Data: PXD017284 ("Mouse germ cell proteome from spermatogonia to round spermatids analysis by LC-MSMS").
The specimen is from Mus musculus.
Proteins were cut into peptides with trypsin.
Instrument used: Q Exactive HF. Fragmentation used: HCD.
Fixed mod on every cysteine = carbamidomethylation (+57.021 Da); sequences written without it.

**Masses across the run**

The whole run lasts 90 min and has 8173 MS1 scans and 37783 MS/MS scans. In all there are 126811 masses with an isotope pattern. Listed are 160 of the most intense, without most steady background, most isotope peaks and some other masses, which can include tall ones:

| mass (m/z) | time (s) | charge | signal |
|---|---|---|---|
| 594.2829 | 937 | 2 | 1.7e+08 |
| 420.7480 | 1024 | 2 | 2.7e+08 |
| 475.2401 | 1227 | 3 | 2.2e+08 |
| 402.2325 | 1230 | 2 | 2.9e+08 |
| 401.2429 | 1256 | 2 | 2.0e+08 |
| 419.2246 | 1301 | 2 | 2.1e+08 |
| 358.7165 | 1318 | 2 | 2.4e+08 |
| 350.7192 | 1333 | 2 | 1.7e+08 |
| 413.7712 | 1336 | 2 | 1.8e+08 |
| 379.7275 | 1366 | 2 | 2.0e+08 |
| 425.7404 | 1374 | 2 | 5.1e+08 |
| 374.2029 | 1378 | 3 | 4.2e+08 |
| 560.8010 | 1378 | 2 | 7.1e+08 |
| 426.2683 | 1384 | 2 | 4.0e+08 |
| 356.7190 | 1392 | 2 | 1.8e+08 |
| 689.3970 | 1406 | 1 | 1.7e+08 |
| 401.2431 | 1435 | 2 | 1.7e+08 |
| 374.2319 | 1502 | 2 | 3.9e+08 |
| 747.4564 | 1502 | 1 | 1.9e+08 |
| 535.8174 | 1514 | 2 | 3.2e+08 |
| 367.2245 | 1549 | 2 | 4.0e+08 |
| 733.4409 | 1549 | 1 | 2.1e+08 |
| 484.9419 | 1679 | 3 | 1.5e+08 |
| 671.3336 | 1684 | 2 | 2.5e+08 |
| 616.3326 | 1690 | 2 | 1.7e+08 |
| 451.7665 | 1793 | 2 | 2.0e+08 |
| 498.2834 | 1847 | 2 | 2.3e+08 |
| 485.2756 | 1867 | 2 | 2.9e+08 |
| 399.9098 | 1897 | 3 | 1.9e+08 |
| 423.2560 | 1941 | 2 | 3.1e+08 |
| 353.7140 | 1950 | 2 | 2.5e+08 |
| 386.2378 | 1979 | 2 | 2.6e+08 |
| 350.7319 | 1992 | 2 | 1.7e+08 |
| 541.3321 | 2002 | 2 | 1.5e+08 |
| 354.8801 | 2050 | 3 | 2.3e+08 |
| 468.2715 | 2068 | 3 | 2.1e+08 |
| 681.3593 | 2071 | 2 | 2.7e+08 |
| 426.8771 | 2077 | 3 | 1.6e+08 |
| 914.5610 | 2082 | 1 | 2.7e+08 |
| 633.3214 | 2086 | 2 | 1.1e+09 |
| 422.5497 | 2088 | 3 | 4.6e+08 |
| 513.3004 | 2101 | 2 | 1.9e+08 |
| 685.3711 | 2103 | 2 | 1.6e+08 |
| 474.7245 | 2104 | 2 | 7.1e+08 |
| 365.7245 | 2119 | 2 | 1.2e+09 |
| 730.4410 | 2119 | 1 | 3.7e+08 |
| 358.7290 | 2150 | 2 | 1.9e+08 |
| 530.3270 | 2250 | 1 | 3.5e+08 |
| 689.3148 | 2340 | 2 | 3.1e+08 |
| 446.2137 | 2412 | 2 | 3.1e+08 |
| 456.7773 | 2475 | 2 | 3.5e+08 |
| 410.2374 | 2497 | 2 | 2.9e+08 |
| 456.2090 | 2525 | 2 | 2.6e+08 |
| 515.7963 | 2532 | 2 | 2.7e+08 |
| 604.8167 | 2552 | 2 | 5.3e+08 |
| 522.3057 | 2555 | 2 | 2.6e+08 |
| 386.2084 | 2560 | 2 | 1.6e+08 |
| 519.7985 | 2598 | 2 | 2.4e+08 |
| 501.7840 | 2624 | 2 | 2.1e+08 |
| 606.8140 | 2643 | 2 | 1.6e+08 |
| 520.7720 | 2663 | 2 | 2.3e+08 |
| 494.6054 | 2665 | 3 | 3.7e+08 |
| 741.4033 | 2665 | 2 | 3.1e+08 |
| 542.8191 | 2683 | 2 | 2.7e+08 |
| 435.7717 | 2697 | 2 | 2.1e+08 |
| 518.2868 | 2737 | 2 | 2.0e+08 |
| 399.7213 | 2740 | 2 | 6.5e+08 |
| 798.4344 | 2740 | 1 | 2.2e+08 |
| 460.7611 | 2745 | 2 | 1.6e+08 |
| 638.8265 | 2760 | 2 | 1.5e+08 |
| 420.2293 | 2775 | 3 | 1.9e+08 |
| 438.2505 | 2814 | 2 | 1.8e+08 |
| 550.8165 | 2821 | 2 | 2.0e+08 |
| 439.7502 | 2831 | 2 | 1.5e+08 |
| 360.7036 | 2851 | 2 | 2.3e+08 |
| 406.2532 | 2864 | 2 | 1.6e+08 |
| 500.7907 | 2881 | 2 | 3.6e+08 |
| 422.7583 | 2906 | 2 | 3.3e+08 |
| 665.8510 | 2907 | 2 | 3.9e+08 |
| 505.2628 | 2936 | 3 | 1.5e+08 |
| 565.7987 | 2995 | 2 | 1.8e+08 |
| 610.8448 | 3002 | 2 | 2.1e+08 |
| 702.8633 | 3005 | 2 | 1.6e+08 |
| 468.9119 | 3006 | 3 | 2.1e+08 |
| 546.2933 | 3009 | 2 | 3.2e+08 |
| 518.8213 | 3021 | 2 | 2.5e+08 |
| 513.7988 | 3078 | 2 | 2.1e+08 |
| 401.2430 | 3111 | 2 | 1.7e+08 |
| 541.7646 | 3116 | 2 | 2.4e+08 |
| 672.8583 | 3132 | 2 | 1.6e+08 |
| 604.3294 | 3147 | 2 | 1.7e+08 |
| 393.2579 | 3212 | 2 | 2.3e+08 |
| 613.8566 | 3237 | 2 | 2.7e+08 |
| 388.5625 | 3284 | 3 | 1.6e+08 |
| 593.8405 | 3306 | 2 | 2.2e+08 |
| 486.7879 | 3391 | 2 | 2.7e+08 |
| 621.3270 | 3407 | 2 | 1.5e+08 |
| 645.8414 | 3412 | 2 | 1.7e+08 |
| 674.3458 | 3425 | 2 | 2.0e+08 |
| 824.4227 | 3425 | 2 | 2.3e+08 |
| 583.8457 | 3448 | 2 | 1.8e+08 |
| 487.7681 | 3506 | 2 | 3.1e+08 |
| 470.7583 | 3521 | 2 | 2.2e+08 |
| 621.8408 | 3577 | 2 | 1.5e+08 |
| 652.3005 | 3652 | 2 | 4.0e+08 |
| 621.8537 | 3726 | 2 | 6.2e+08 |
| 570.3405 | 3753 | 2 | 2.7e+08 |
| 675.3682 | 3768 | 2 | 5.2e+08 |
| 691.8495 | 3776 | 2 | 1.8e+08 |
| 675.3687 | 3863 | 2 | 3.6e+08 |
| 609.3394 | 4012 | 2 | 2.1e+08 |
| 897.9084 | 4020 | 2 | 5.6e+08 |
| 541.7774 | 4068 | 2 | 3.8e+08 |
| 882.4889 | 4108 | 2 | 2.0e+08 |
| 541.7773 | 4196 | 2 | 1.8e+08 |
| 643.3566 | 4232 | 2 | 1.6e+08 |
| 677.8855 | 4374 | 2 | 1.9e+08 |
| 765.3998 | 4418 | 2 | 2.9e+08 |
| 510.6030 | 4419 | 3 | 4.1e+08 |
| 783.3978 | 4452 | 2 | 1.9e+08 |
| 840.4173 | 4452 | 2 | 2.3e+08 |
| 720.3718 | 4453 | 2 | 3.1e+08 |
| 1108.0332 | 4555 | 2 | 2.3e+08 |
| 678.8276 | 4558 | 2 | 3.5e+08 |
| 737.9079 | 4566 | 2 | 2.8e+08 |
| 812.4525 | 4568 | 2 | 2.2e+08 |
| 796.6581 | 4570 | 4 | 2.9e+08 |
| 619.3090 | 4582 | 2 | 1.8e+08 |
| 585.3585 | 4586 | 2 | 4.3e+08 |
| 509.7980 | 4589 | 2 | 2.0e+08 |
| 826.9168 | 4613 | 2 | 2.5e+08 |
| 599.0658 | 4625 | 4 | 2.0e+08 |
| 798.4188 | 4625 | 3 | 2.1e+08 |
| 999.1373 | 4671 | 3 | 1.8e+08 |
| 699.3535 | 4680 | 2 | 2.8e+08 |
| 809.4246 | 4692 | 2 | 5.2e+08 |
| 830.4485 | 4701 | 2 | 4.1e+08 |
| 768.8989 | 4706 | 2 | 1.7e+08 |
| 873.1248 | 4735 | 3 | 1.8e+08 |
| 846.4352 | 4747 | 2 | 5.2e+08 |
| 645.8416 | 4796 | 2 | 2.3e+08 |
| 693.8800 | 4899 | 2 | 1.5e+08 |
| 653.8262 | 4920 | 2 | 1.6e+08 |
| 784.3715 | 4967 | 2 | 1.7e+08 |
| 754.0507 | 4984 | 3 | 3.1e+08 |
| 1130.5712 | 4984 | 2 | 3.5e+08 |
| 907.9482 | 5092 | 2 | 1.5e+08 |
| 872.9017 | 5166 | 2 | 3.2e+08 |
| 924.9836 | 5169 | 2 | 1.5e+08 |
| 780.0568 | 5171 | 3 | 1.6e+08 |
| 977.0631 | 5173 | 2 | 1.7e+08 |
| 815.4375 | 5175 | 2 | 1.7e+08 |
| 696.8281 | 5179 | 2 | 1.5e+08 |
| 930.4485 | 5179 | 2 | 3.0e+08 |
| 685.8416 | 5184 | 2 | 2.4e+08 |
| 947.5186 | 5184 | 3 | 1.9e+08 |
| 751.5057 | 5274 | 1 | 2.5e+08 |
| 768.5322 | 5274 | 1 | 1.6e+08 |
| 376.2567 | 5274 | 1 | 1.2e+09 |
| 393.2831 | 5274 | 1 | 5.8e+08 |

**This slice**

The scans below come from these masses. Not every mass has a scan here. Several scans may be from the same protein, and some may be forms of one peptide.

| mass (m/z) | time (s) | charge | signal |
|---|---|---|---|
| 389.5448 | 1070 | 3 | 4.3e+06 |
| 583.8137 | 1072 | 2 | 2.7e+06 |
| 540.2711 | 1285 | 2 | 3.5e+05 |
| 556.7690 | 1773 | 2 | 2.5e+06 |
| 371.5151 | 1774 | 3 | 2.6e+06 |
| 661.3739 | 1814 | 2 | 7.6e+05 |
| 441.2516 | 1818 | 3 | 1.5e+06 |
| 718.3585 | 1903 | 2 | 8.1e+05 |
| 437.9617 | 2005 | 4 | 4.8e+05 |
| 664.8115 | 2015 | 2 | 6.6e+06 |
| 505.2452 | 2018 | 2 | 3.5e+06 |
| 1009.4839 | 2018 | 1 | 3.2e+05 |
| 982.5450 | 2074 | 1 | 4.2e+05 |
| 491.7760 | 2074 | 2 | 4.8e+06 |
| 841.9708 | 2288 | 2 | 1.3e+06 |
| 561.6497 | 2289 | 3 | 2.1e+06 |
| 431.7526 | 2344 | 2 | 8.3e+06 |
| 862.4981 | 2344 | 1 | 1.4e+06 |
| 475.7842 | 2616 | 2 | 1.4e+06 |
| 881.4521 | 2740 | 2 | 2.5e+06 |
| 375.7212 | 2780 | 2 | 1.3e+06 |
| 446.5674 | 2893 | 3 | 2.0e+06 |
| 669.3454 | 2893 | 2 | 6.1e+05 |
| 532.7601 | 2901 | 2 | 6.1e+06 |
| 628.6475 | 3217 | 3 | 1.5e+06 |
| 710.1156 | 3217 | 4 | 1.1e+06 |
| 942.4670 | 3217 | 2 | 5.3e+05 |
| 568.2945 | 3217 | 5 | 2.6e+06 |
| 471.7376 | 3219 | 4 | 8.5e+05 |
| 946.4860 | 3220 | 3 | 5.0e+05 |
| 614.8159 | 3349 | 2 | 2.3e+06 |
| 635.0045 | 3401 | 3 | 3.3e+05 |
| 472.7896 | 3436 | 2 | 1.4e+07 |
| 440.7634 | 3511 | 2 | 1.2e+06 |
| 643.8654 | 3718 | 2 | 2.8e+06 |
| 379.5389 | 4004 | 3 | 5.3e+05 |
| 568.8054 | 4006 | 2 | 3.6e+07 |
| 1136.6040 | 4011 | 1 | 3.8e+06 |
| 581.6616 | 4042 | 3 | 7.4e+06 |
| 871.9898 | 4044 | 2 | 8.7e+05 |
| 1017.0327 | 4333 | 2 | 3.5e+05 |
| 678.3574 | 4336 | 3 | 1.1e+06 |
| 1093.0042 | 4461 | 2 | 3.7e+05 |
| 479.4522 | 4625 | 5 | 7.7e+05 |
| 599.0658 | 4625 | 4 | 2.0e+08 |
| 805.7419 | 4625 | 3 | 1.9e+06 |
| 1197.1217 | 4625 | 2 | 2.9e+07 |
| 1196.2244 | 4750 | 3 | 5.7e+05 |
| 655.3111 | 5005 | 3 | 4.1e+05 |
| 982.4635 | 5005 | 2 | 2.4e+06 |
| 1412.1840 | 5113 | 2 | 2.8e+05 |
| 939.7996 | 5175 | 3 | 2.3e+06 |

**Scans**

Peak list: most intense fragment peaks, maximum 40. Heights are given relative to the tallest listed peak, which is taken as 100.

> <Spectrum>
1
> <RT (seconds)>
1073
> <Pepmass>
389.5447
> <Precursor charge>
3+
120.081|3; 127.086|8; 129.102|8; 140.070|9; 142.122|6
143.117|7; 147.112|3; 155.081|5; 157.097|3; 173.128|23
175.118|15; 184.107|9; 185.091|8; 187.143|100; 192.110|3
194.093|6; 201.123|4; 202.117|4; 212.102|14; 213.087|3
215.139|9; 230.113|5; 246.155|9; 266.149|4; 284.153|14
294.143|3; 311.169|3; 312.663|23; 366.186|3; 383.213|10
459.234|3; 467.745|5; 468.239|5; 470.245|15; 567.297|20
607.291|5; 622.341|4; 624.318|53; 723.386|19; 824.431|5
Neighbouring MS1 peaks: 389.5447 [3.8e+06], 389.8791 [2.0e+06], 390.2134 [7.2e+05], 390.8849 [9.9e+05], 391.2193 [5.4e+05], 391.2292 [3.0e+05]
Fragment assignments: 175.118 (y1 +R), 246.155 (y2 +A), 383.213 (y3 +H), 192.110 (y3^2), 470.245 (y4 +S), 567.297 (y5 +P), 284.153 (y5^2), 624.318 (y6 +G), 312.663 (y6^2), 723.386 (y7 +V), 824.431 (y8 +T), 215.139 (b2 +TL), 366.186 (y3-NH3), 607.291 (y6-NH3), 467.745 (y9-H2O^2), 468.239 (y9-NH3^2), 187.143 (a2), 127.086 (internal GP-CO), 129.102 (internal VG-CO), 155.081 (internal GP), 157.097 (internal VG), 173.128 (internal TV-CO), 185.091 (internal PS), 201.123 (internal TV), 202.117 (internal QT-CO), 212.102 (internal QT-H2O), 230.113 (internal QT)
Peptide: TLQTVGPSHAR (99%)

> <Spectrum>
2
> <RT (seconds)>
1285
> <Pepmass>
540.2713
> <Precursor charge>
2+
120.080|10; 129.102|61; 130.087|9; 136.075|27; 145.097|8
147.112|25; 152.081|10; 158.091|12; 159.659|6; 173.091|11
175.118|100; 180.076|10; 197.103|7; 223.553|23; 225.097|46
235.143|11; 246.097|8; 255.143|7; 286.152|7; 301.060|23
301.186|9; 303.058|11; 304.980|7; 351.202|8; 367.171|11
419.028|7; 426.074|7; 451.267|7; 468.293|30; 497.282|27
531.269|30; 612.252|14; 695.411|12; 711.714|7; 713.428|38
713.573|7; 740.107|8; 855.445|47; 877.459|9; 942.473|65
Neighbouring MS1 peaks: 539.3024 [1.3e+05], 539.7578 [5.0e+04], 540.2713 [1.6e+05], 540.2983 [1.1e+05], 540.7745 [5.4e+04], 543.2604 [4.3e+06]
Fragment assignments: 175.118 (y1 +R), 468.293 (y4 +PPV), 695.411 (y7 +GGL), 855.445 (y8 +C), 942.473 (y9 +S), 225.097 (b2 +HS), 612.252 (b6), 158.091 (y1-NH3), 451.267 (y4-NH3), 197.103 (a2), 531.269 (precursor-H2O^2)
Peptide: HSCGGLPPVR (99%)

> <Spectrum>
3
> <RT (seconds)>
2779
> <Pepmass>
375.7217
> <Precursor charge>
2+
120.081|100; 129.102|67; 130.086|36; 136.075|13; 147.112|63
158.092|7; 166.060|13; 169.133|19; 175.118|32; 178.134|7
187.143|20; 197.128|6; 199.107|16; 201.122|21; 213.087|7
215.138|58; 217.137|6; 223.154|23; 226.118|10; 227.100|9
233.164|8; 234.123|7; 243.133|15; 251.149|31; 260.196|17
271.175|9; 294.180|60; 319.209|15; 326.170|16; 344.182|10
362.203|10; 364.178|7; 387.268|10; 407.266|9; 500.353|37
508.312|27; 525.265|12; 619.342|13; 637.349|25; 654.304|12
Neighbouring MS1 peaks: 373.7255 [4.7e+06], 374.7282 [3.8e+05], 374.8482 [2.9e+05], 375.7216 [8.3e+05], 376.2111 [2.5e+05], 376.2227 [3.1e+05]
Fragment assignments: no assignments
Peptide: unidentified

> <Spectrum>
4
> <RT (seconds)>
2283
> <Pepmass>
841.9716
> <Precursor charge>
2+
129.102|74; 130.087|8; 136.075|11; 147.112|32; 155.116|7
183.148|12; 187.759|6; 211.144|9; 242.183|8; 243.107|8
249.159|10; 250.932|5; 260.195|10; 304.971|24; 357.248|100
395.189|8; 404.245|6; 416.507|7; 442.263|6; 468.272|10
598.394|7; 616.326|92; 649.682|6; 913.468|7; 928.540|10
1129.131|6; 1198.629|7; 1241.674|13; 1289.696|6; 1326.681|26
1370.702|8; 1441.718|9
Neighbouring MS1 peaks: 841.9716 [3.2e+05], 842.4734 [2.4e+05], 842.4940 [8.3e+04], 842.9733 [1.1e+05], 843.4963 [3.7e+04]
Fragment assignments: 147.112 (y1 +K), 260.195 (y2 +L), 357.248 (y3 +P), 598.394 (y5 +LQ), 928.540 (y9), 1241.674 (y13), 1370.702 (y14 +E), 242.183 (b2 +KL), 442.263 (b4 +AE), 913.468 (b10), 1198.629 (b13 +ATL), 1326.681 (b14 +Q), 129.102 (y1-H2O), 130.087 (y1-NH3), 468.272 (y4-NH3), 183.148 (internal PL-CO), 211.144 (internal PL), 243.107 (internal GGQ)
Peptide: KLAEGGQASAATLQPLK (99%)

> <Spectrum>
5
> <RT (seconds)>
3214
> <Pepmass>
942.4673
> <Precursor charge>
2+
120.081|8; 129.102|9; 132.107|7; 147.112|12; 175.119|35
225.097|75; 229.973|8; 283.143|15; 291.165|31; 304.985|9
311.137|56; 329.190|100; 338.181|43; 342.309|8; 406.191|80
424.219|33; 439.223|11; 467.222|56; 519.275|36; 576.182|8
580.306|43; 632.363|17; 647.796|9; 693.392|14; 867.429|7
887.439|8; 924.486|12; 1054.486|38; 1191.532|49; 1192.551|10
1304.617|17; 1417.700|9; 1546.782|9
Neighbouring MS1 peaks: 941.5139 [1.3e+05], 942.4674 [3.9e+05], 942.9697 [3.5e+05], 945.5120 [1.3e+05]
Fragment assignments: 175.119 (y1 +R), 329.190 (y3 +GP), 1054.486 (y10), 1191.532 (y11 +H), 1304.617 (y12 +I), 1417.700 (y13 +I), 1546.782 (y14 +E), 225.097 (b2 +SH), 338.181 (b3 +I), 467.222 (b4 +E), 580.306 (b5 +I), 693.392 (b6 +I), 120.081 (immonium F)
Peptide: SHIEIIHGYATFADGPR (99%)

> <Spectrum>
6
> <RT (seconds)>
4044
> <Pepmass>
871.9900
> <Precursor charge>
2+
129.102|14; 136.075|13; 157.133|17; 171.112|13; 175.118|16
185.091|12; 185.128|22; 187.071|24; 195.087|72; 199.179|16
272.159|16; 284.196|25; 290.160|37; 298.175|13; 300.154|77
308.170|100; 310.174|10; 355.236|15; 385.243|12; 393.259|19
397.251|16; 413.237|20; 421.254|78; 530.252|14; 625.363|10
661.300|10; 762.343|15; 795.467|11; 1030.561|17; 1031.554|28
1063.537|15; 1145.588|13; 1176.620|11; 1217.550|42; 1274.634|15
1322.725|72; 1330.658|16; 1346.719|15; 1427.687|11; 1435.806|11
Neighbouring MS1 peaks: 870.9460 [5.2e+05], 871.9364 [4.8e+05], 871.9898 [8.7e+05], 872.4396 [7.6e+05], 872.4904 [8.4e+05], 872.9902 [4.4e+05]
Fragment assignments: 397.251 (y3 +HIK), 625.363 (y5 +VE), 795.467 (y7 +AV), 1322.725 (y12), 1435.806 (y13 +L), 195.087 (b2 +HG), 308.170 (b3 +L), 421.254 (b4 +L), 1346.719 (b13), 129.102 (y1-H2O), 290.160 (b3-H2O), 393.259 (a4), 157.133 (internal IA-CO), 171.112 (internal GL), 185.091 (internal PS), 185.128 (internal IA), 284.196 (internal GLL), 298.175 (internal LPS), 385.243 (internal TIAV)
Peptide: HGLLPSETIAVVEHIK (90%)

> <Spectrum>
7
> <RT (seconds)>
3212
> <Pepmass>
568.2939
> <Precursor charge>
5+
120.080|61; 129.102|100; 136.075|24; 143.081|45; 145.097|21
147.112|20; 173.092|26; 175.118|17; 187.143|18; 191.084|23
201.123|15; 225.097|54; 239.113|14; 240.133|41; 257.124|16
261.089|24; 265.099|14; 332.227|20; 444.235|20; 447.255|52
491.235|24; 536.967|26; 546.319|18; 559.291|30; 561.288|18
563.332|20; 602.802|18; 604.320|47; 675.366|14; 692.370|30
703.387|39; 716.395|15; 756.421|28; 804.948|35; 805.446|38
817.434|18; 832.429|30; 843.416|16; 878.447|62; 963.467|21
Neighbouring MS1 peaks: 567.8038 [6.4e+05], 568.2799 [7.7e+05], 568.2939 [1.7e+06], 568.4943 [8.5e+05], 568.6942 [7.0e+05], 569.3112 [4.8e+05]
Fragment assignments: 147.112 (y1 +K), 332.227 (y3 +GK), 447.255 (y4 +N[+0.9840]), 546.319 (y5 +V), 675.366 (y6 +E), 225.097 (b2 +SH), 444.235 (b8^2), 561.288 (b10^2 +YA), 129.102 (y1-H2O), 756.421 (y7-H2O), 602.802 (b11-H2O^2), 120.080 (immonium F), 136.075 (immonium Y)
Peptide: SHIEIIHGYATFADGPRPTVEVN[+0.9840]GKK (90%)

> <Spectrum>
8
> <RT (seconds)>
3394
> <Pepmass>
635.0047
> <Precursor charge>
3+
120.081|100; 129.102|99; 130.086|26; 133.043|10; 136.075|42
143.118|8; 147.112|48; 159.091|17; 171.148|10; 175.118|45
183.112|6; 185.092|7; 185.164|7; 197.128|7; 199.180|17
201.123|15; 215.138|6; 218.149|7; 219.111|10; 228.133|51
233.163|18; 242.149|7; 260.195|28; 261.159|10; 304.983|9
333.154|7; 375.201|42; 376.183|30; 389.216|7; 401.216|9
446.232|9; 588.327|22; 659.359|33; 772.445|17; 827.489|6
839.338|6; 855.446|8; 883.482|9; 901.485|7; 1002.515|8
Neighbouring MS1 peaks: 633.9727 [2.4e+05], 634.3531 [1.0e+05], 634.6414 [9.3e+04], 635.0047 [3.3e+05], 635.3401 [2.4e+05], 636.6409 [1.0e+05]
Fragment assignments: 147.112 (y1 +K), 375.201 (y3 +PM), 588.327 (y5 +GR), 659.359 (y6 +A), 772.445 (y7 +L), 901.485 (y8 +E), 855.446 (b8), 1002.515 (b9 +F), 129.102 (y1-H2O), 130.086 (y1-NH3), 883.482 (y8-H2O), 183.112 (b2-NH3), 242.149 (internal LAG), 120.081 (immonium F)
Peptide: KALEQLN[+0.9840]GFELAGRPMK (90%)

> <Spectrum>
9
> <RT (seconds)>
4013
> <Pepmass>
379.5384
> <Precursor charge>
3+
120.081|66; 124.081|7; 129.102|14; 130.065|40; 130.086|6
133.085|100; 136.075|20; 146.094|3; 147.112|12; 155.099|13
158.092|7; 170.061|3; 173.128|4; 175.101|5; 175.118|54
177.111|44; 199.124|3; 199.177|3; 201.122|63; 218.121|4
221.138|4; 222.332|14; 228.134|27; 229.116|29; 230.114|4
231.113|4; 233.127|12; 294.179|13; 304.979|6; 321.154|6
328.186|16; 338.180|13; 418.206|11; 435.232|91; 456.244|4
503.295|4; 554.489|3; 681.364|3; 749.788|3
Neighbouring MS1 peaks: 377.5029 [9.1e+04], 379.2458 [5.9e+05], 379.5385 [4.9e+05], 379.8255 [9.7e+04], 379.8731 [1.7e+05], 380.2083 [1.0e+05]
Fragment assignments: 175.118 (y1 +R), 338.180 (y2 +Y), 435.232 (y3 +P), 218.121 (y3^2), 681.364 (y5 +FV), 229.116 (b2 +DI), 328.186 (b3 +V), 456.244 (b4 +Q), 158.092 (y1-NH3), 321.154 (y2-NH3), 418.206 (y3-NH3), 201.122 (a2), 228.134 (internal VQ), 120.081 (immonium F), 136.075 (immonium Y)
Peptide: DIVQFVPYR (99%)

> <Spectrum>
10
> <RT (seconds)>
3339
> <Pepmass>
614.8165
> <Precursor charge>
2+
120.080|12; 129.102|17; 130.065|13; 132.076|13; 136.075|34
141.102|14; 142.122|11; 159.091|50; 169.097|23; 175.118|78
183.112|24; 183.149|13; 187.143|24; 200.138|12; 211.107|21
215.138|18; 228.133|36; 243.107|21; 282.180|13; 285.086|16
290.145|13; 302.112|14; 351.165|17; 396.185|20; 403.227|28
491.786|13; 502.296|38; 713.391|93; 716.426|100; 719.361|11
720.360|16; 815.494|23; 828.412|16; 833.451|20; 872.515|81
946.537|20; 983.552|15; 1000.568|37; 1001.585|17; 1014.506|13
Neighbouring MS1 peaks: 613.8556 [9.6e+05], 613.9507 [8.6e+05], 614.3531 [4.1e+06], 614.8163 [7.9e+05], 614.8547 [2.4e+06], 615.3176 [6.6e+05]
Fragment assignments: 175.118 (y1 +R), 713.391 (y7), 828.412 (y8 +D), 1014.506 (y9 +W), 215.138 (b2 +LT), 187.143 (a2), 159.091 (immonium W)
Peptide: LTWDPSSPGLR (90%)
Likely also present: LNQGVTLVLDR, charge 2, m/z 614.35; its peaks: 228.133 (b2), 290.145 (y2), 403.227 (y3), 502.296 (y4), 716.426 (y6), 815.494 (y7), 872.515 (y8), 1000.568 (y9)

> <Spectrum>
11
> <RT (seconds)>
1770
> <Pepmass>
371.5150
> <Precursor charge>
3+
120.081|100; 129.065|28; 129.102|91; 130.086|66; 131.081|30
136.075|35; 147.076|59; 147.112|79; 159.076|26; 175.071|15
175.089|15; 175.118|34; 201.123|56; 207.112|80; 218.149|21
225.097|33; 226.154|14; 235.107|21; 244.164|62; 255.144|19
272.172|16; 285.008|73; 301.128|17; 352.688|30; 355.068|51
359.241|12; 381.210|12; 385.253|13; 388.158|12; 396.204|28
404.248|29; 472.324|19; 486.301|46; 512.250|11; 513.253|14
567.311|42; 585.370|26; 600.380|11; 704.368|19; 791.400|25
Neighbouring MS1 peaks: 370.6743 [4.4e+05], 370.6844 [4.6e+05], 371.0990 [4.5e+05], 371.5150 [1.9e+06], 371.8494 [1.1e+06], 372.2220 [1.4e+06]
Fragment assignments: 147.112 (y1 +K), 404.248 (y4 +SGL), 567.311 (y5 +Y), 704.368 (y6 +H), 352.688 (y6^2), 791.400 (y7 +S), 396.204 (y7^2), 513.253 (y9^2 +SF), 175.071 (b2 +SS), 129.102 (y1-H2O), 130.086 (y1-NH3), 147.076 (a2), 388.158 (internal SHY), 120.081 (immonium F), 136.075 (immonium Y)
Peptide: SSFSHYSGLK (99%)

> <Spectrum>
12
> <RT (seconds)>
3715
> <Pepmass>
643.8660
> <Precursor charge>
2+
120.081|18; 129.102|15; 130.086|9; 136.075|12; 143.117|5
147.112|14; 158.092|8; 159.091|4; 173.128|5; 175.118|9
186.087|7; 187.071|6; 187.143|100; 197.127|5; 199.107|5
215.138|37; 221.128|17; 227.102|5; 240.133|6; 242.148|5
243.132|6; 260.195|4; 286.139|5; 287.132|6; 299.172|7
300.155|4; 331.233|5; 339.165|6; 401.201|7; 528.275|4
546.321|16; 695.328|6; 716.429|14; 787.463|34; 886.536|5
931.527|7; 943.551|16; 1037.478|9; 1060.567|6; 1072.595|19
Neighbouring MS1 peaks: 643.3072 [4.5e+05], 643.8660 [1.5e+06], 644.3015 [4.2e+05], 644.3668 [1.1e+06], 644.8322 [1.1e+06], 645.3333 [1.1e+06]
Fragment assignments: 147.112 (y1 +K), 260.195 (y2 +L), 331.233 (y3 +A), 546.321 (y5 +SQ), 716.429 (y7 +AV), 787.463 (y8 +A), 886.536 (y9 +V), 943.551 (y10 +G), 1072.595 (y11 +E), 215.138 (b2 +TL), 401.201 (b4 +EG), 129.102 (y1-H2O), 130.086 (y1-NH3), 197.127 (b2-H2O), 187.143 (a2), 187.071 (internal EG), 242.148 (internal VAA), 243.132 (internal LE), 286.139 (internal EGV), 287.132 (internal SQA), 299.172 (internal GVAA), 300.155 (internal LEG)
Peptide: TLEGVAAVSQALK (99%)

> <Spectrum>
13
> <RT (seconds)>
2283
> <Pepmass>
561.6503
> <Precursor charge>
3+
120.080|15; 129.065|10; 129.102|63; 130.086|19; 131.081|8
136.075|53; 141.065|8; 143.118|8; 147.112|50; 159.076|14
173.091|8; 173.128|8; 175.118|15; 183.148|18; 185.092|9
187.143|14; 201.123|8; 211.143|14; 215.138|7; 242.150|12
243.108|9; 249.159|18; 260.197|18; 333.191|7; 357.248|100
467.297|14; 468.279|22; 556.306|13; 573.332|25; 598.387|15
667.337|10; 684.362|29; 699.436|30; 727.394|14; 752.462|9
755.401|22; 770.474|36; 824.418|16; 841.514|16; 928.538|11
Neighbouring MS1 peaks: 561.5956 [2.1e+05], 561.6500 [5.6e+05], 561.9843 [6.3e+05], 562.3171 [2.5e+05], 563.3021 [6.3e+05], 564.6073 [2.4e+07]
The same neutral mass as scan 4, in a different charge state and at about the same time. Shared peaks include scan 4's y1, y2, y3, y5 and y9.
Fragment assignments: 147.112 (y1 +K), 260.197 (y2 +L), 357.248 (y3 +P), 598.387 (y5 +LQ), 699.436 (y6 +T), 770.474 (y7 +A), 841.514 (y8 +A), 928.538 (y9 +S), 556.306 (b6), 684.362 (b7 +Q), 755.401 (b8 +A), 129.102 (y1-H2O), 130.086 (y1-NH3), 467.297 (y4-H2O), 468.279 (y4-NH3), 752.462 (y7-H2O), 667.337 (b7-NH3), 824.418 (b9-H2O), 131.081 (internal AS-CO), 141.065 (internal AS-H2O), 159.076 (internal AS), 173.091 (internal AT), 183.148 (internal PL-CO), 187.143 (internal TL-CO), 211.143 (internal PL), 215.138 (internal TL), 242.150 (internal LQ), 243.108 (internal GGQ)
Peptide: KLAEGGQASAATLQPLK (99%)

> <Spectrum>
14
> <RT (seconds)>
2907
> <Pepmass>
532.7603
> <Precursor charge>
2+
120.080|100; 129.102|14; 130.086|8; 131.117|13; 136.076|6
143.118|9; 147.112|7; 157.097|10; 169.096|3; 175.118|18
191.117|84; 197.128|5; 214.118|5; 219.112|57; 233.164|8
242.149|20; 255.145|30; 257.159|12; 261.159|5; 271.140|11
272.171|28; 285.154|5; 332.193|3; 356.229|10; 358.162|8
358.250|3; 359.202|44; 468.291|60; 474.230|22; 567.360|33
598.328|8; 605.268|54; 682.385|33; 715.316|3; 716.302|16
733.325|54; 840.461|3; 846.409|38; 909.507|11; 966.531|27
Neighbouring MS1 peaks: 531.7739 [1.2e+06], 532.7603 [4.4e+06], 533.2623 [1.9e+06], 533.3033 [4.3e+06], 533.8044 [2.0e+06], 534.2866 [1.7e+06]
Fragment assignments: 175.118 (y1 +R), 272.171 (y2 +P), 359.202 (y3 +S), 474.230 (y4 +D), 605.268 (y5 +M), 733.325 (y6 +Q), 846.409 (y7 +L), 219.112 (b2 +AF), 332.193 (b3 +L), 255.145 (y2-NH3), 715.316 (y6-H2O), 716.302 (y6-NH3), 358.162 (y6-H2O^2), 191.117 (a2), 233.164 (internal FL-CO), 242.149 (internal LQ), 261.159 (internal FL), 120.080 (immonium F)
Peptide: AFLQMDSPR (99%)
Likely also present: VGGGIDVPVPR, charge 2, m/z 533.30; its peaks: 157.097 (b2), 214.118 (b3), 271.140 (b4), 468.291 (y4), 567.360 (y5), 682.385 (y6), 909.507 (y9), 966.531 (y10)

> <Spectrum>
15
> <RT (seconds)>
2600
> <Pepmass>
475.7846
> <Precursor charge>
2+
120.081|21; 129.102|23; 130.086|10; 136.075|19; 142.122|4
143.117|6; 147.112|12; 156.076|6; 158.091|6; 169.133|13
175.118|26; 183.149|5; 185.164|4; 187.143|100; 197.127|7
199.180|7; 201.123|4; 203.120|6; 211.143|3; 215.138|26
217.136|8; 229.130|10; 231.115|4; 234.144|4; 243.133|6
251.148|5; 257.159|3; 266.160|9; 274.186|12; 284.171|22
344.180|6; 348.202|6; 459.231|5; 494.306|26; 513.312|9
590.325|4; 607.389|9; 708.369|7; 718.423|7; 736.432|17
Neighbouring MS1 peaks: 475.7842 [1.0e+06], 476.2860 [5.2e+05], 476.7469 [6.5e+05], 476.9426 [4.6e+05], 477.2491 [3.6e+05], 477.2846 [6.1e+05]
Fragment assignments: 147.112 (y1 +K), 284.171 (y2 +H), 494.306 (y4 +PL), 607.389 (y5 +L), 736.432 (y6 +E), 215.138 (b2 +TL), 344.180 (b3 +E), 129.102 (y1-H2O), 130.086 (y1-NH3), 266.160 (y2-H2O), 718.423 (y6-H2O), 197.127 (b2-H2O), 187.143 (a2), 183.149 (internal LP-CO), 211.143 (internal LP), 243.133 (internal LE), 251.148 (internal LH), 348.202 (internal PLH)
Peptide: TLELPLHK (99%)

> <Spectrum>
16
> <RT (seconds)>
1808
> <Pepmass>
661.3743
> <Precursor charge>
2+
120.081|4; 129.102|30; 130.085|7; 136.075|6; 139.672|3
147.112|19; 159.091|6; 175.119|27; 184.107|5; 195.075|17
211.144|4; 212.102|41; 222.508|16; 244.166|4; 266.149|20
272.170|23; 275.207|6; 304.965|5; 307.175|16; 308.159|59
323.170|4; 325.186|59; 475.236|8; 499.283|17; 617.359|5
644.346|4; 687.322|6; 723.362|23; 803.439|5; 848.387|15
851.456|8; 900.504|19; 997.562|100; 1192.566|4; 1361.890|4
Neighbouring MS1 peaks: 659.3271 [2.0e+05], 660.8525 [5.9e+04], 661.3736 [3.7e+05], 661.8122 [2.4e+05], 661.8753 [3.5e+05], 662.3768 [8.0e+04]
Fragment assignments: 147.112 (y1 +K), 275.207 (y2 +K), 617.359 (y6), 900.504 (y9 +PSV), 997.562 (y10 +P), 499.283 (y10^2), 212.102 (b2 +NP), 325.186 (b3 +L), 129.102 (y1-H2O), 130.085 (y1-NH3), 195.075 (b2-NH3), 307.175 (b3-H2O), 308.159 (b3-NH3), 184.107 (a2), 211.144 (internal PL)
Peptide: NPLPPSVGVADKK (99%)

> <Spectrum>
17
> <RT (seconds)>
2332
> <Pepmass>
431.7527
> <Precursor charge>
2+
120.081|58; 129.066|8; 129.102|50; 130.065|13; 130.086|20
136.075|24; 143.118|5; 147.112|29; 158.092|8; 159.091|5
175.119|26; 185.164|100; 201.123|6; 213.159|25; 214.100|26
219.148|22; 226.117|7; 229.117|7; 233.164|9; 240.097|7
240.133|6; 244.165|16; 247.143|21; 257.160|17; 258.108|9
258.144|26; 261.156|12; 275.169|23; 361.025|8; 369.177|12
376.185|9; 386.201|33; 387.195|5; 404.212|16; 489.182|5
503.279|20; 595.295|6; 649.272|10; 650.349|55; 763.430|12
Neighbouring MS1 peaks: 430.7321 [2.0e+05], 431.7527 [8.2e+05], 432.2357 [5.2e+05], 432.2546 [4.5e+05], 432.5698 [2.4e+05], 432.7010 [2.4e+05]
Fragment assignments: 147.112 (y1 +K), 275.169 (y2 +Q), 404.212 (y3 +E), 503.279 (y4 +V), 650.349 (y5 +F), 763.430 (y6 +L), 213.159 (b2 +VL), 129.102 (y1-H2O), 130.086 (y1-NH3), 257.160 (y2-H2O), 258.144 (y2-NH3), 386.201 (y3-H2O), 185.164 (a2), 201.123 (internal VE-CO), 219.148 (internal FV-CO), 229.117 (internal VE), 233.164 (internal LF-CO), 240.097 (internal EQ-H2O), 247.143 (internal FV), 258.108 (internal EQ), 261.156 (internal LF), 376.185 (internal FVE), 120.081 (immonium F)
Peptide: VLFVEQK (99%)

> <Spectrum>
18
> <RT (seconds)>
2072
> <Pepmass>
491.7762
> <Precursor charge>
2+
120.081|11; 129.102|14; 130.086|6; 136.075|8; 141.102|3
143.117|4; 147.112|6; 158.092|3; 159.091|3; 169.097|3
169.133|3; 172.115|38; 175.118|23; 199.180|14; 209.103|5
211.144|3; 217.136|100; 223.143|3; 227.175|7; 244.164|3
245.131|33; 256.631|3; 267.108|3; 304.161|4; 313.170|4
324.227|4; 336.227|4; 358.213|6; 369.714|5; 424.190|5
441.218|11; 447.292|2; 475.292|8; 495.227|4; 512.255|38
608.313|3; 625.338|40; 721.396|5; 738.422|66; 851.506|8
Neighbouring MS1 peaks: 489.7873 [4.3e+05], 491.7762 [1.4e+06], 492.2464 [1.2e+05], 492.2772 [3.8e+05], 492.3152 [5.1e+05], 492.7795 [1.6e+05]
Fragment assignments: 175.118 (y1 +R), 304.161 (y2 +E), 441.218 (y3 +H), 512.255 (y4 +A), 256.631 (y4^2), 625.338 (y5 +L), 313.170 (y5^2), 738.422 (y6 +L), 369.714 (y6^2), 851.506 (y7 +I), 245.131 (b2 +MI), 358.213 (b3 +L), 158.092 (y1-NH3), 424.190 (y3-NH3), 495.227 (y4-NH3), 608.313 (y5-NH3), 721.396 (y6-NH3), 217.136 (a2), 199.180 (internal IL-CO), 209.103 (internal AH), 227.175 (internal IL), 267.108 (internal HE)
Peptide: MILLAHER (99%)

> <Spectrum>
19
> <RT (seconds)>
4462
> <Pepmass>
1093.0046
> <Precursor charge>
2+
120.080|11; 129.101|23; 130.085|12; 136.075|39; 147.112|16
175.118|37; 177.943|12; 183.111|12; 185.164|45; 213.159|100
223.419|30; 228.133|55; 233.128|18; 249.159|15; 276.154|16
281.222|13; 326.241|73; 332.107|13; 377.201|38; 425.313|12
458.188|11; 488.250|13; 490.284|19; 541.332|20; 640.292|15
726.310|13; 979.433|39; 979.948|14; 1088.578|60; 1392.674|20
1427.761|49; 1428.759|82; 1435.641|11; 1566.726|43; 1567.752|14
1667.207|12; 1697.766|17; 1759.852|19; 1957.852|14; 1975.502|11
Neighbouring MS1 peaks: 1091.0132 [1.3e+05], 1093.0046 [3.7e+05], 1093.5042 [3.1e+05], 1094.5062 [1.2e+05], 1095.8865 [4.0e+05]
Fragment assignments: 147.112 (y1 +K), 276.154 (y2 +E), 377.201 (y3 +T), 490.284 (y4 +L), 1392.674 (y11), 1566.726 (y13 +SS), 1697.766 (y14 +M), 1957.852 (y16 +PY), 979.433 (y16^2), 228.133 (b2 +IN), 488.250 (b4 +PY), 726.310 (b12^2), 129.101 (y1-H2O), 130.085 (y1-NH3), 136.075 (immonium Y)
Peptide: INPYMSSPCHIEMILTEK with a sodium ion in place of a proton (+21.982 Da) (unlocalised) (90%)

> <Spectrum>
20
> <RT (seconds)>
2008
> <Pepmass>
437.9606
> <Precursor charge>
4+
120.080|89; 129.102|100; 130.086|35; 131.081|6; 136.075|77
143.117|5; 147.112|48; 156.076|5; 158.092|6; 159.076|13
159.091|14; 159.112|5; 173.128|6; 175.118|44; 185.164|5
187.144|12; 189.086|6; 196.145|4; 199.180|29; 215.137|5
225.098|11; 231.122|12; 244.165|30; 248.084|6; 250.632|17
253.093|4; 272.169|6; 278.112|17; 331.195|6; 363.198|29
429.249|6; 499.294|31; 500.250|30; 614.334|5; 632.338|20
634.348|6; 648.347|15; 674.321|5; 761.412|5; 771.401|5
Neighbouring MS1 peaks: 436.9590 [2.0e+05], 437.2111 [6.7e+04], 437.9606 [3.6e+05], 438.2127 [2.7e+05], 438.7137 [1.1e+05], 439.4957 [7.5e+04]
Fragment assignments: 175.118 (y1 +R), 363.198 (y3 +ST), 500.250 (y4 +H), 250.632 (y4^2), 771.401 (y7 +SAI), 158.092 (y1-NH3), 120.080 (immonium F)
Peptide: KSEDSHFFSAIHSTR (70%)

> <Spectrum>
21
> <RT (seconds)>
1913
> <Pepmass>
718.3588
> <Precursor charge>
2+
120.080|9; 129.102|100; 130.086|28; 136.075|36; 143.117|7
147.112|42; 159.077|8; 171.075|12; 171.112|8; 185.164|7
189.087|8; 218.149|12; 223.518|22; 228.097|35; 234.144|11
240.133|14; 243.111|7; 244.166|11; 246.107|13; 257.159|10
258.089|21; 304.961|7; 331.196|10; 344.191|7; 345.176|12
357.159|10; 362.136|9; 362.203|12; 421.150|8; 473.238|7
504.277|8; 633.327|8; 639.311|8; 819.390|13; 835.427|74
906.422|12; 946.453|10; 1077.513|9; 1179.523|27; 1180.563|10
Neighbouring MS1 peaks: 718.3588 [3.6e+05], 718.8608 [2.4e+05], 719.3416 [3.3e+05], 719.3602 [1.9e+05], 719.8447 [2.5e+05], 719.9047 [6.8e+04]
Fragment assignments: 147.112 (y1 +K), 234.144 (y2 +S), 362.203 (y3 +Q), 835.427 (y7), 1077.513 (y9 +NQ), 189.087 (b2 +TS), 246.107 (b3 +G), 473.238 (b5 +LN), 946.453 (b9), 129.102 (y1-H2O), 130.086 (y1-NH3), 344.191 (y3-H2O), 345.176 (y3-NH3), 171.075 (b2-H2O), 228.097 (b3-H2O), 143.117 (internal GL-CO), 171.112 (internal GL), 120.080 (immonium F)
Peptide: TSGLNQPTFQQSK (99%)

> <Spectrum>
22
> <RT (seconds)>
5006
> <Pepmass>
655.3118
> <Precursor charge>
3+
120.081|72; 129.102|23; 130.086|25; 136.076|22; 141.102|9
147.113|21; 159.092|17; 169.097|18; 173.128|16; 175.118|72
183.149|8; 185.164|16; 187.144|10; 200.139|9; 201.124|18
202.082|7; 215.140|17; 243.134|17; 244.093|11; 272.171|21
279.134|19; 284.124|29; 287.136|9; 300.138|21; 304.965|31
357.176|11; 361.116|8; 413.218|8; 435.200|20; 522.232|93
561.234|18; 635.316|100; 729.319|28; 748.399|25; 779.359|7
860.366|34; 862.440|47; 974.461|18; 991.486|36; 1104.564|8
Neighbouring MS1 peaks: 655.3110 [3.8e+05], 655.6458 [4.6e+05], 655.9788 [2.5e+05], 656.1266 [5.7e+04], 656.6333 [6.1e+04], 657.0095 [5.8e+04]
Fragment assignments: 175.118 (y1 +R), 435.200 (y3 +ME), 522.232 (y4 +S), 635.316 (y5 +L), 748.399 (y6 +L), 862.440 (y7 +N), 991.486 (y8 +E), 1104.564 (y9 +L), 201.124 (b2 +LS), 561.234 (b5 +NMD), 729.319 (b7 +PA), 860.366 (b8 +M), 287.136 (y2-NH3), 974.461 (y8-NH3), 173.128 (a2), 141.102 (internal PA-CO), 169.097 (internal PA), 202.082 (internal SN), 215.140 (internal LE-CO), 243.134 (internal LE), 244.093 (internal EN), 284.124 (internal DPA), 300.138 (internal PAM), 357.176 (internal LEN), 361.116 (internal NMD), 413.218 (internal PAML)
Peptide: LSNMDPAMLENLLSMER (99%)

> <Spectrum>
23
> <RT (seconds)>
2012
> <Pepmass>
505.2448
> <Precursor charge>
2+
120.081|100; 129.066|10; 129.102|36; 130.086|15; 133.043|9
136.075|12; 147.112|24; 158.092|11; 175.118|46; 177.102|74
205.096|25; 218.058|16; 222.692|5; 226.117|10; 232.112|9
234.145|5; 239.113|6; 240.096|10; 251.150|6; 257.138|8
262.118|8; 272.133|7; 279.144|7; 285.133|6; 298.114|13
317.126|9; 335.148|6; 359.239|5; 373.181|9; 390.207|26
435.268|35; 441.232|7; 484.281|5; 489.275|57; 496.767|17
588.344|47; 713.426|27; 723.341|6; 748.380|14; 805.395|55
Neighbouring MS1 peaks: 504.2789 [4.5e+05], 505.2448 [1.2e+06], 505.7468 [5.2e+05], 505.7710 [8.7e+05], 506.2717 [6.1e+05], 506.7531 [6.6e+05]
Fragment assignments: 175.118 (y1 +R), 390.207 (y3 +TN), 489.275 (y4 +V), 588.344 (y5 +V), 748.380 (y6 +C), 805.395 (y7 +G), 205.096 (b2 +GF), 262.118 (b3 +G), 158.092 (y1-NH3), 272.133 (y2-NH3), 373.181 (y3-NH3), 177.102 (a2), 218.058 (internal GC), 317.126 (internal GCV), 120.081 (immonium F), 133.043 (immonium C(cam))
Peptide: GFGCVVTNR (99%)

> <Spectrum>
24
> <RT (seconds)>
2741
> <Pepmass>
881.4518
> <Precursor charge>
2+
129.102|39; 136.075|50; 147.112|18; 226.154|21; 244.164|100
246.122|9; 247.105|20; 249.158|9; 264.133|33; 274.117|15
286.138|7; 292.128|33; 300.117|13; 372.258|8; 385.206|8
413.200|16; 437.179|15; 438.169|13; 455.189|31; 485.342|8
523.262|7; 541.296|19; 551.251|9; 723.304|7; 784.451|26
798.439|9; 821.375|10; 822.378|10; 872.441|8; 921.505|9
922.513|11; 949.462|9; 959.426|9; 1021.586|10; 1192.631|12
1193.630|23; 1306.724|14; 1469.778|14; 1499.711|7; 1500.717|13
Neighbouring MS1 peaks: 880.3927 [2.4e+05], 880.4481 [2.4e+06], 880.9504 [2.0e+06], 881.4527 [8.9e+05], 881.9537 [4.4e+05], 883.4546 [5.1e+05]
Fragment assignments: 147.112 (y1 +K), 244.164 (y2 +P), 372.258 (y3 +K), 485.342 (y4 +L), 784.451 (y7 +PSD), 438.169 (b3 +[-17.0265]-QYY), 551.251 (b4 +I), 723.304 (b6 +GD), 129.102 (y1-H2O), 226.154 (y2-H2O), 247.105 (a2), 872.441 (precursor-H2O^2), 286.138 (internal IGD), 300.117 (internal PSD), 385.206 (internal IGDV), 413.200 (internal PSDL), 541.296 (internal PSDLK), 136.075 (immonium Y)
Peptide: [-17.0265]-QYYIGDVRPSDLKPK (90%)

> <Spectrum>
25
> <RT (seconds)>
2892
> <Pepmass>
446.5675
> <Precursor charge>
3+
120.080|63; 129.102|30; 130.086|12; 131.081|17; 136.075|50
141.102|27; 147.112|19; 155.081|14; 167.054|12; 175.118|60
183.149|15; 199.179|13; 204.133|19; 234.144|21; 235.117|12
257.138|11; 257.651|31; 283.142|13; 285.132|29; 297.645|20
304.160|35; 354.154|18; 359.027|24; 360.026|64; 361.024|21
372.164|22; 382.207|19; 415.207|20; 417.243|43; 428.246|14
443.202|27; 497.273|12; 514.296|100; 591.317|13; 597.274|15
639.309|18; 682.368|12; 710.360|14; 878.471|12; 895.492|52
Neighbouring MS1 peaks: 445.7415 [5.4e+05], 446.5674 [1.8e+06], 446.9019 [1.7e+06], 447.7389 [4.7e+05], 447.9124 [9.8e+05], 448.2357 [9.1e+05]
Fragment assignments: 175.118 (y1 +R), 304.160 (y2 +E), 417.243 (y3 +L), 514.296 (y4 +P), 257.651 (y4^2), 895.492 (y8), 443.202 (b4), 597.274 (b6 +PG), 710.360 (b7 +L), 497.273 (y4-NH3), 878.471 (y8-NH3), 131.081 (a2), 415.207 (a4), 682.368 (a7), 155.081 (internal PG), 235.117 (internal HP), 257.138 (internal FH-CO), 285.132 (internal FH), 354.154 (internal SFH-H2O), 372.164 (internal SFH), 382.207 (internal PGLN), 120.080 (immonium F)
Peptide: ASFHPGLNPLER (99%)

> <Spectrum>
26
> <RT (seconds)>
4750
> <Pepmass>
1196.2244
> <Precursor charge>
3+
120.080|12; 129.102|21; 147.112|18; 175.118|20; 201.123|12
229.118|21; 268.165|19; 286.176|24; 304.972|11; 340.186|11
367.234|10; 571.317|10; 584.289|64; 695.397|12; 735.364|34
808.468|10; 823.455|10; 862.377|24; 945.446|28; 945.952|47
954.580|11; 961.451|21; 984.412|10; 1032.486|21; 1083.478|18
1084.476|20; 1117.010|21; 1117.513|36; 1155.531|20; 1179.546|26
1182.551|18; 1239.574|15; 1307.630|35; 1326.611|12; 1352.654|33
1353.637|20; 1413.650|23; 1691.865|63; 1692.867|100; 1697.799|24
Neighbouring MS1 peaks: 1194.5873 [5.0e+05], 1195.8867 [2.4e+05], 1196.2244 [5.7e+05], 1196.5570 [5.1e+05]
Fragment assignments: 175.118 (y1 +R), 584.289 (y6), 862.377 (y8 +YD), 961.451 (y9 +V), 1032.486 (y10 +A), 1179.546 (y11 +F), 1326.611 (y12 +F), 1413.650 (y13 +S), 1117.010 (y20^2), 229.118 (b2 +VE), 984.412 (b9), 1083.478 (b10 +V), 1182.551 (b11 +V), 1239.574 (b12 +G), 1352.654 (b13 +I), 1353.637 (b25-NH3^2), 201.123 (a2), 268.165 (internal GIP), 367.234 (internal VGIP), 120.080 (immonium F), 1084.476 (b10 M+1), 1117.513 (y20^2 M+1)
Peptide: VEMEDAHTAVVGIPHGLDNWSFFAVYDGHAGSR as its M+2 isotope (90%)

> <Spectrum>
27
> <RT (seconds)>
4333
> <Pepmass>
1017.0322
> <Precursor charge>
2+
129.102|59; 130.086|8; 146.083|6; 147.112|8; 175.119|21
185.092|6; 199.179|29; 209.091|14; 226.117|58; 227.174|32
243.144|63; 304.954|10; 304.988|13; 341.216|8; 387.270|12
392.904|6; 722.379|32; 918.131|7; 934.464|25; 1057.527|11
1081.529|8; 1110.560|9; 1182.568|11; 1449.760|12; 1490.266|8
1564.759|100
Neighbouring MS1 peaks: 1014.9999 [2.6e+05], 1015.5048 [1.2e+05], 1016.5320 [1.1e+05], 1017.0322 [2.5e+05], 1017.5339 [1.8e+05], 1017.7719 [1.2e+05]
Fragment assignments: 175.119 (y1 +R), 387.270 (y3 +VL), 722.379 (y6 +YGD), 934.464 (y8 +PD), 1081.529 (y9 +F), 1182.568 (y10 +T), 1564.759 (y14), 227.174 (b2 +LI), 341.216 (b3 +N), 199.179 (a2), 243.144 (internal NK)
Peptide: LINKPGLDTFPDYGDVLR (99%)

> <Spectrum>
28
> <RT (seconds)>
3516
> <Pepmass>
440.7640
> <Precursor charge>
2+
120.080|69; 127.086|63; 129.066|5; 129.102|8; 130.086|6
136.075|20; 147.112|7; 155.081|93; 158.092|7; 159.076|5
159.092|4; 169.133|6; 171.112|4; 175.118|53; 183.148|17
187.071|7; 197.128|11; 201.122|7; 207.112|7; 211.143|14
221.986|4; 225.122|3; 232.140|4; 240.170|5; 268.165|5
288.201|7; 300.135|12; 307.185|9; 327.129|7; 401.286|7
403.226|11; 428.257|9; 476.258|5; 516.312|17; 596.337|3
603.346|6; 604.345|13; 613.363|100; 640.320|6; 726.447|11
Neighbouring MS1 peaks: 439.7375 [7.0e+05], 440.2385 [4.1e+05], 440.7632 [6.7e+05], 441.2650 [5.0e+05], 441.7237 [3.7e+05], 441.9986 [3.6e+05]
Fragment assignments: 175.118 (y1 +R), 403.226 (y3 +LD), 516.312 (y4 +L), 613.363 (y5 +P), 307.185 (y5^2), 726.447 (y6 +L), 155.081 (b2 +GP), 268.165 (b3 +L), 158.092 (y1-NH3), 596.337 (y5-NH3), 127.086 (a2), 240.170 (a3), 183.148 (internal PL-CO), 211.143 (internal PL)
Peptide: GPLPLLDR (99%)

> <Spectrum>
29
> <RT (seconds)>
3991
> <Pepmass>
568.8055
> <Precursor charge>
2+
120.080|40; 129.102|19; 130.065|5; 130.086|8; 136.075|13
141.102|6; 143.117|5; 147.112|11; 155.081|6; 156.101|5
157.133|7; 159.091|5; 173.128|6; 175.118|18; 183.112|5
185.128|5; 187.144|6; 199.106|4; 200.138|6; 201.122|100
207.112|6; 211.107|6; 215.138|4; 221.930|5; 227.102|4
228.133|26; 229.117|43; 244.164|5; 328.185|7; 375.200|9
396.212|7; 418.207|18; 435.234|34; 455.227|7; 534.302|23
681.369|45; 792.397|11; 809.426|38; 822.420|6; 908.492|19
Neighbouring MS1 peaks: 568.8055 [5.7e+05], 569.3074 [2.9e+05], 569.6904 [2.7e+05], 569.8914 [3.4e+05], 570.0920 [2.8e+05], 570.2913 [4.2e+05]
The same neutral mass as scan 9, in a different charge state and at about the same time. Shared peaks include scan 9's b2, b3, y1, y3 and y5.
Fragment assignments: 175.118 (y1 +R), 435.234 (y3 +PY), 534.302 (y4 +V), 681.369 (y5 +F), 809.426 (y6 +Q), 908.492 (y7 +V), 229.117 (b2 +DI), 328.185 (b3 +V), 418.207 (y3-NH3), 792.397 (y6-NH3), 211.107 (b2-H2O), 201.122 (a2), 200.138 (internal VQ-CO), 228.133 (internal VQ), 375.200 (internal VQF), 120.080 (immonium F), 136.075 (immonium Y)
Peptide: DIVQFVPYR (99%)

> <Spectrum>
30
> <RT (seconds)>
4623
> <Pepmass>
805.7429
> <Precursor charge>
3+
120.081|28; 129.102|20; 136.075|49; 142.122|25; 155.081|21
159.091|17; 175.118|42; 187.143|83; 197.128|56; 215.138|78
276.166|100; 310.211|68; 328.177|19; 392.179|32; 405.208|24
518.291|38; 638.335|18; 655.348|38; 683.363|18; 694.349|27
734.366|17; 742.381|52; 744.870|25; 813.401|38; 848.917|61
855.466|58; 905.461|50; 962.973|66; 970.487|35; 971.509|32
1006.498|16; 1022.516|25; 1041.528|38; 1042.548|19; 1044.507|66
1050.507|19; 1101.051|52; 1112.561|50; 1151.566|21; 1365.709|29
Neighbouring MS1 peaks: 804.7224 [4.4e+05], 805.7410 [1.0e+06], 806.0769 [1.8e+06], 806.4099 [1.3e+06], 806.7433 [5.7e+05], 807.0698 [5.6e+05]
Fragment assignments: no assignments
Peptide: no confident match

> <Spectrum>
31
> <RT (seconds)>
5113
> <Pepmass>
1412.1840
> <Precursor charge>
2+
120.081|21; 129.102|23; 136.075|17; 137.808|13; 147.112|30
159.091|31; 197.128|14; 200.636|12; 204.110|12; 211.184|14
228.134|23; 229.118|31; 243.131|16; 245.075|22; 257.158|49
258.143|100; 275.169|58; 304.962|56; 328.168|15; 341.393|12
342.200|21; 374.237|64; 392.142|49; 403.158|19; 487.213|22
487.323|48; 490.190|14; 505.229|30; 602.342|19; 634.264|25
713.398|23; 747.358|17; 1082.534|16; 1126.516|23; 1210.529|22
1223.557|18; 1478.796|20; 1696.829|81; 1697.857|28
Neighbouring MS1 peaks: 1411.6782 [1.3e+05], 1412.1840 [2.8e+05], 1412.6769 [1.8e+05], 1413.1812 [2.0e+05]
Fragment assignments: 147.112 (y1 +K), 275.169 (y2 +Q), 374.237 (y3 +V), 487.323 (y4 +L), 602.342 (y5 +D), 1696.829 (y14), 245.075 (b2 +ED), 392.142 (b3 +F), 505.229 (b4 +L), 634.264 (b5 +E), 747.358 (b6 +I), 1126.516 (b9 +QNH), 1223.557 (b10 +P), 129.102 (y1-H2O), 257.158 (y2-H2O), 258.143 (y2-NH3), 487.213 (b4-H2O), 228.134 (internal VQ), 229.118 (internal DL), 243.131 (internal LE), 403.158 (internal WTD), 490.190 (internal SWTD), 120.081 (immonium F), 159.091 (immonium W)
Peptide: EDFLEIQNHPFFESLSWTDLVQK as its M+1 isotope (99%)

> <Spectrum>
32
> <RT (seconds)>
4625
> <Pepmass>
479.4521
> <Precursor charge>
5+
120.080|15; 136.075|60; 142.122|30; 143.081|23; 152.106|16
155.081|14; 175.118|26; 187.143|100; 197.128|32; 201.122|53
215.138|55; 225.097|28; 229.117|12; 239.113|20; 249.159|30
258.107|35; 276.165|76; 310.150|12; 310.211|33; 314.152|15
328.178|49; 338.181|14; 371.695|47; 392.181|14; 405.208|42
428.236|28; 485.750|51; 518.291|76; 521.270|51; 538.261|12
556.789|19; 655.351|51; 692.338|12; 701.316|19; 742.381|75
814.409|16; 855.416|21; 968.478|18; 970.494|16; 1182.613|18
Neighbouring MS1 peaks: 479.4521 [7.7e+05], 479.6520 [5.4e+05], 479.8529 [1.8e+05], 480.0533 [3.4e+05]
Fragment assignments: 175.118 (y1 +R), 276.165 (y2 +T), 405.208 (y3 +E), 518.291 (y4 +I), 655.351 (y5 +H), 328.178 (y5^2), 742.381 (y6 +S), 371.695 (y6^2), 428.236 (y7^2 +L), 970.494 (y8 +D), 485.750 (y8^2), 521.270 (y9^2 +A), 556.789 (y10^2 +A), 215.138 (b2 +LT), 1182.613 (b11), 197.128 (b2-H2O), 310.211 (b3-H2O), 187.143 (a2), 143.081 (internal AA), 155.081 (internal PG), 201.122 (internal LS), 225.097 (internal SH), 229.117 (internal DI), 239.113 (internal HT), 258.107 (internal AAD), 310.150 (internal AHT), 338.181 (internal LSH), 392.181 (internal LYD), 136.075 (immonium Y)
Peptide: LTLYDIAHTPGVAADLSHIETR (99%)

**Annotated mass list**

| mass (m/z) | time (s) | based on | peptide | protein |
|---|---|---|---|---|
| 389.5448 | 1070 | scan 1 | TLQTVGPSHAR | Drosha |
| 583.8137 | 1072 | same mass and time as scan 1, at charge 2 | TLQTVGPSHAR | Drosha |
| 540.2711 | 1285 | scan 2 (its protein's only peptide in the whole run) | HSCGGLPPVR | Tubgcp4 (rests on one peptide) |
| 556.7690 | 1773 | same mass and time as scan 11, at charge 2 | SSFSHYSGLK | Serbp1 |
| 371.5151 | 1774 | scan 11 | SSFSHYSGLK | Serbp1 |
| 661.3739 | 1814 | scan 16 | NPLPPSVGVADKK | Serbp1 |
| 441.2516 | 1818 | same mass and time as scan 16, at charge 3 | NPLPPSVGVADKK | Serbp1 |
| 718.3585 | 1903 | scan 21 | TSGLNQPTFQQSK | Cnot1 |
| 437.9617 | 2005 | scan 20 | KSEDSHFFSAIHSTR (uncertain) | Phka2, if the peptide is right |
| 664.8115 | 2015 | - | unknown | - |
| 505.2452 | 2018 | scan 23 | GFGCVVTNR | Serbp1 |
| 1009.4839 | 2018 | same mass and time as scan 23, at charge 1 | GFGCVVTNR | Serbp1 |
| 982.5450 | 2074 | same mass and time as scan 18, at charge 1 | MILLAHER | Dus1l |
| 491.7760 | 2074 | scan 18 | MILLAHER | Dus1l |
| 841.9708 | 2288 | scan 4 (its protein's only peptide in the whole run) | KLAEGGQASAATLQPLK | Rpp38 (rests on one peptide) |
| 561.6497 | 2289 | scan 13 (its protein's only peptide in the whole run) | KLAEGGQASAATLQPLK | Rpp38 (rests on one peptide) |
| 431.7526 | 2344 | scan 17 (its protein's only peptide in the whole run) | VLFVEQK | Mrpl33 (rests on one peptide) |
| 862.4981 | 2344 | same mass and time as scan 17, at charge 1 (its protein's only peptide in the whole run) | VLFVEQK | Mrpl33 (rests on one peptide) |
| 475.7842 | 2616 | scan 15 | TLELPLHK | Utp14a |
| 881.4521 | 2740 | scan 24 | [-17.0265]-QYYIGDVRPSDLKPK | a variant or close relative of Cyb5b |
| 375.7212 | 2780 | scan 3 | unknown | - |
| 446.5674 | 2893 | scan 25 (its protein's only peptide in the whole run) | ASFHPGLNPLER | Rere (rests on one peptide) |
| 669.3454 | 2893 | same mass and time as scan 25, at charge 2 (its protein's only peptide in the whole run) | ASFHPGLNPLER | Rere (rests on one peptide) |
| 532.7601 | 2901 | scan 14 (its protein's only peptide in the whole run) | AFLQMDSPR | Sgk3 (rests on one peptide) |
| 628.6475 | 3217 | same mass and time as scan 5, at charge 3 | SHIEIIHGYATFADGPR | Gsr |
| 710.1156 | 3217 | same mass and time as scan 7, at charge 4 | SHIEIIHGYATFADGPRPTVEVN[+0.9840]GKK | Gsr |
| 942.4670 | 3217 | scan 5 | SHIEIIHGYATFADGPR | Gsr |
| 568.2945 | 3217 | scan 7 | SHIEIIHGYATFADGPRPTVEVN[+0.9840]GKK | Gsr |
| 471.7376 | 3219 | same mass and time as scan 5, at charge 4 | SHIEIIHGYATFADGPR | Gsr |
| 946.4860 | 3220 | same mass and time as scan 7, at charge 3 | SHIEIIHGYATFADGPRPTVEVN[+0.9840]GKK | Gsr |
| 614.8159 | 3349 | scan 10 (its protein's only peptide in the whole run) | LTWDPSSPGLR | Mtfr2 (rests on one peptide) |
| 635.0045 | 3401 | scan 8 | KALEQLN[+0.9840]GFELAGRPMK | Rbm39 |
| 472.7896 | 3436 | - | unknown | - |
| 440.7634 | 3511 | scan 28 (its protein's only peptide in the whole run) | GPLPLLDR | Plekhh3 (rests on one peptide) |
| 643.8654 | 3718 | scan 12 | TLEGVAAVSQALK | Dus1l |
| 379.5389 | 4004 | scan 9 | DIVQFVPYR | Cpne1 |
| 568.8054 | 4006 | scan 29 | DIVQFVPYR | Cpne1 |
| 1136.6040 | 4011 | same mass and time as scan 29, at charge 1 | DIVQFVPYR | Cpne1 |
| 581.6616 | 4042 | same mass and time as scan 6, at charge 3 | HGLLPSETIAVVEHIK | Plpbp |
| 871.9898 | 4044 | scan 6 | HGLLPSETIAVVEHIK | Plpbp |
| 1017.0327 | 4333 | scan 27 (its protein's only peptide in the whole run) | LINKPGLDTFPDYGDVLR | Daxx (rests on one peptide) |
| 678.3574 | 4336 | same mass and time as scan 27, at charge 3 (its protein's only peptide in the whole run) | LINKPGLDTFPDYGDVLR | Daxx (rests on one peptide) |
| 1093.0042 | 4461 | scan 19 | INPYMSSPCHIEMILTEK with a sodium ion in place of a proton (+21.982 Da) (unlocalised) | Rpl17 |
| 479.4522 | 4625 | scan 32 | LTLYDIAHTPGVAADLSHIETR | Mdh2 |
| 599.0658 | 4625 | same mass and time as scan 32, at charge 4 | LTLYDIAHTPGVAADLSHIETR | Mdh2 |
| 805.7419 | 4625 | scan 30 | unknown | - |
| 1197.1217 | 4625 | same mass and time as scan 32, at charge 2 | LTLYDIAHTPGVAADLSHIETR | Mdh2 |
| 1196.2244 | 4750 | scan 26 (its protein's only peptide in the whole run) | VEMEDAHTAVVGIPHGLDNWSFFAVYDGHAGSR as its M+2 isotope | Ppm1b (rests on one peptide) |
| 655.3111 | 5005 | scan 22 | LSNMDPAMLENLLSMER | Kif22 |
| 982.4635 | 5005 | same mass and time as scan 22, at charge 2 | LSNMDPAMLENLLSMER | Kif22 |
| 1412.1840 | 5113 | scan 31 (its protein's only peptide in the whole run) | EDFLEIQNHPFFESLSWTDLVQK as its M+1 isotope | Sgk3 (rests on one peptide) |
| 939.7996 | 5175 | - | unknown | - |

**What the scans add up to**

- Scans 5 and 7: 2 peptides of Glutathione reductase, mitochondrial (Gsr, P47791). These scans cover residues 143-168 of its 500 residues.
- Scans 11, 16 and 23: 3 peptides of SERPINE1 mRNA-binding protein 1 (Serbp1, Q9CY58). These scans cover residues 8-16, 80-92 and 202-211 of its 407 residues.
- Scans 12 and 18: 2 peptides of tRNA-dihydrouridine(16/17) synthase [NAD(P)(+)]-like (Dus1l, Q8C2P3). These scans cover residues 132-139 and 297-309 of its 475 residues.
- Scans 14 and 31: 2 peptides of Serine/threonine-protein kinase Sgk3 (Sgk3, Q9ERE3). These scans cover residues 115-123 and 408-430 of its 496 residues.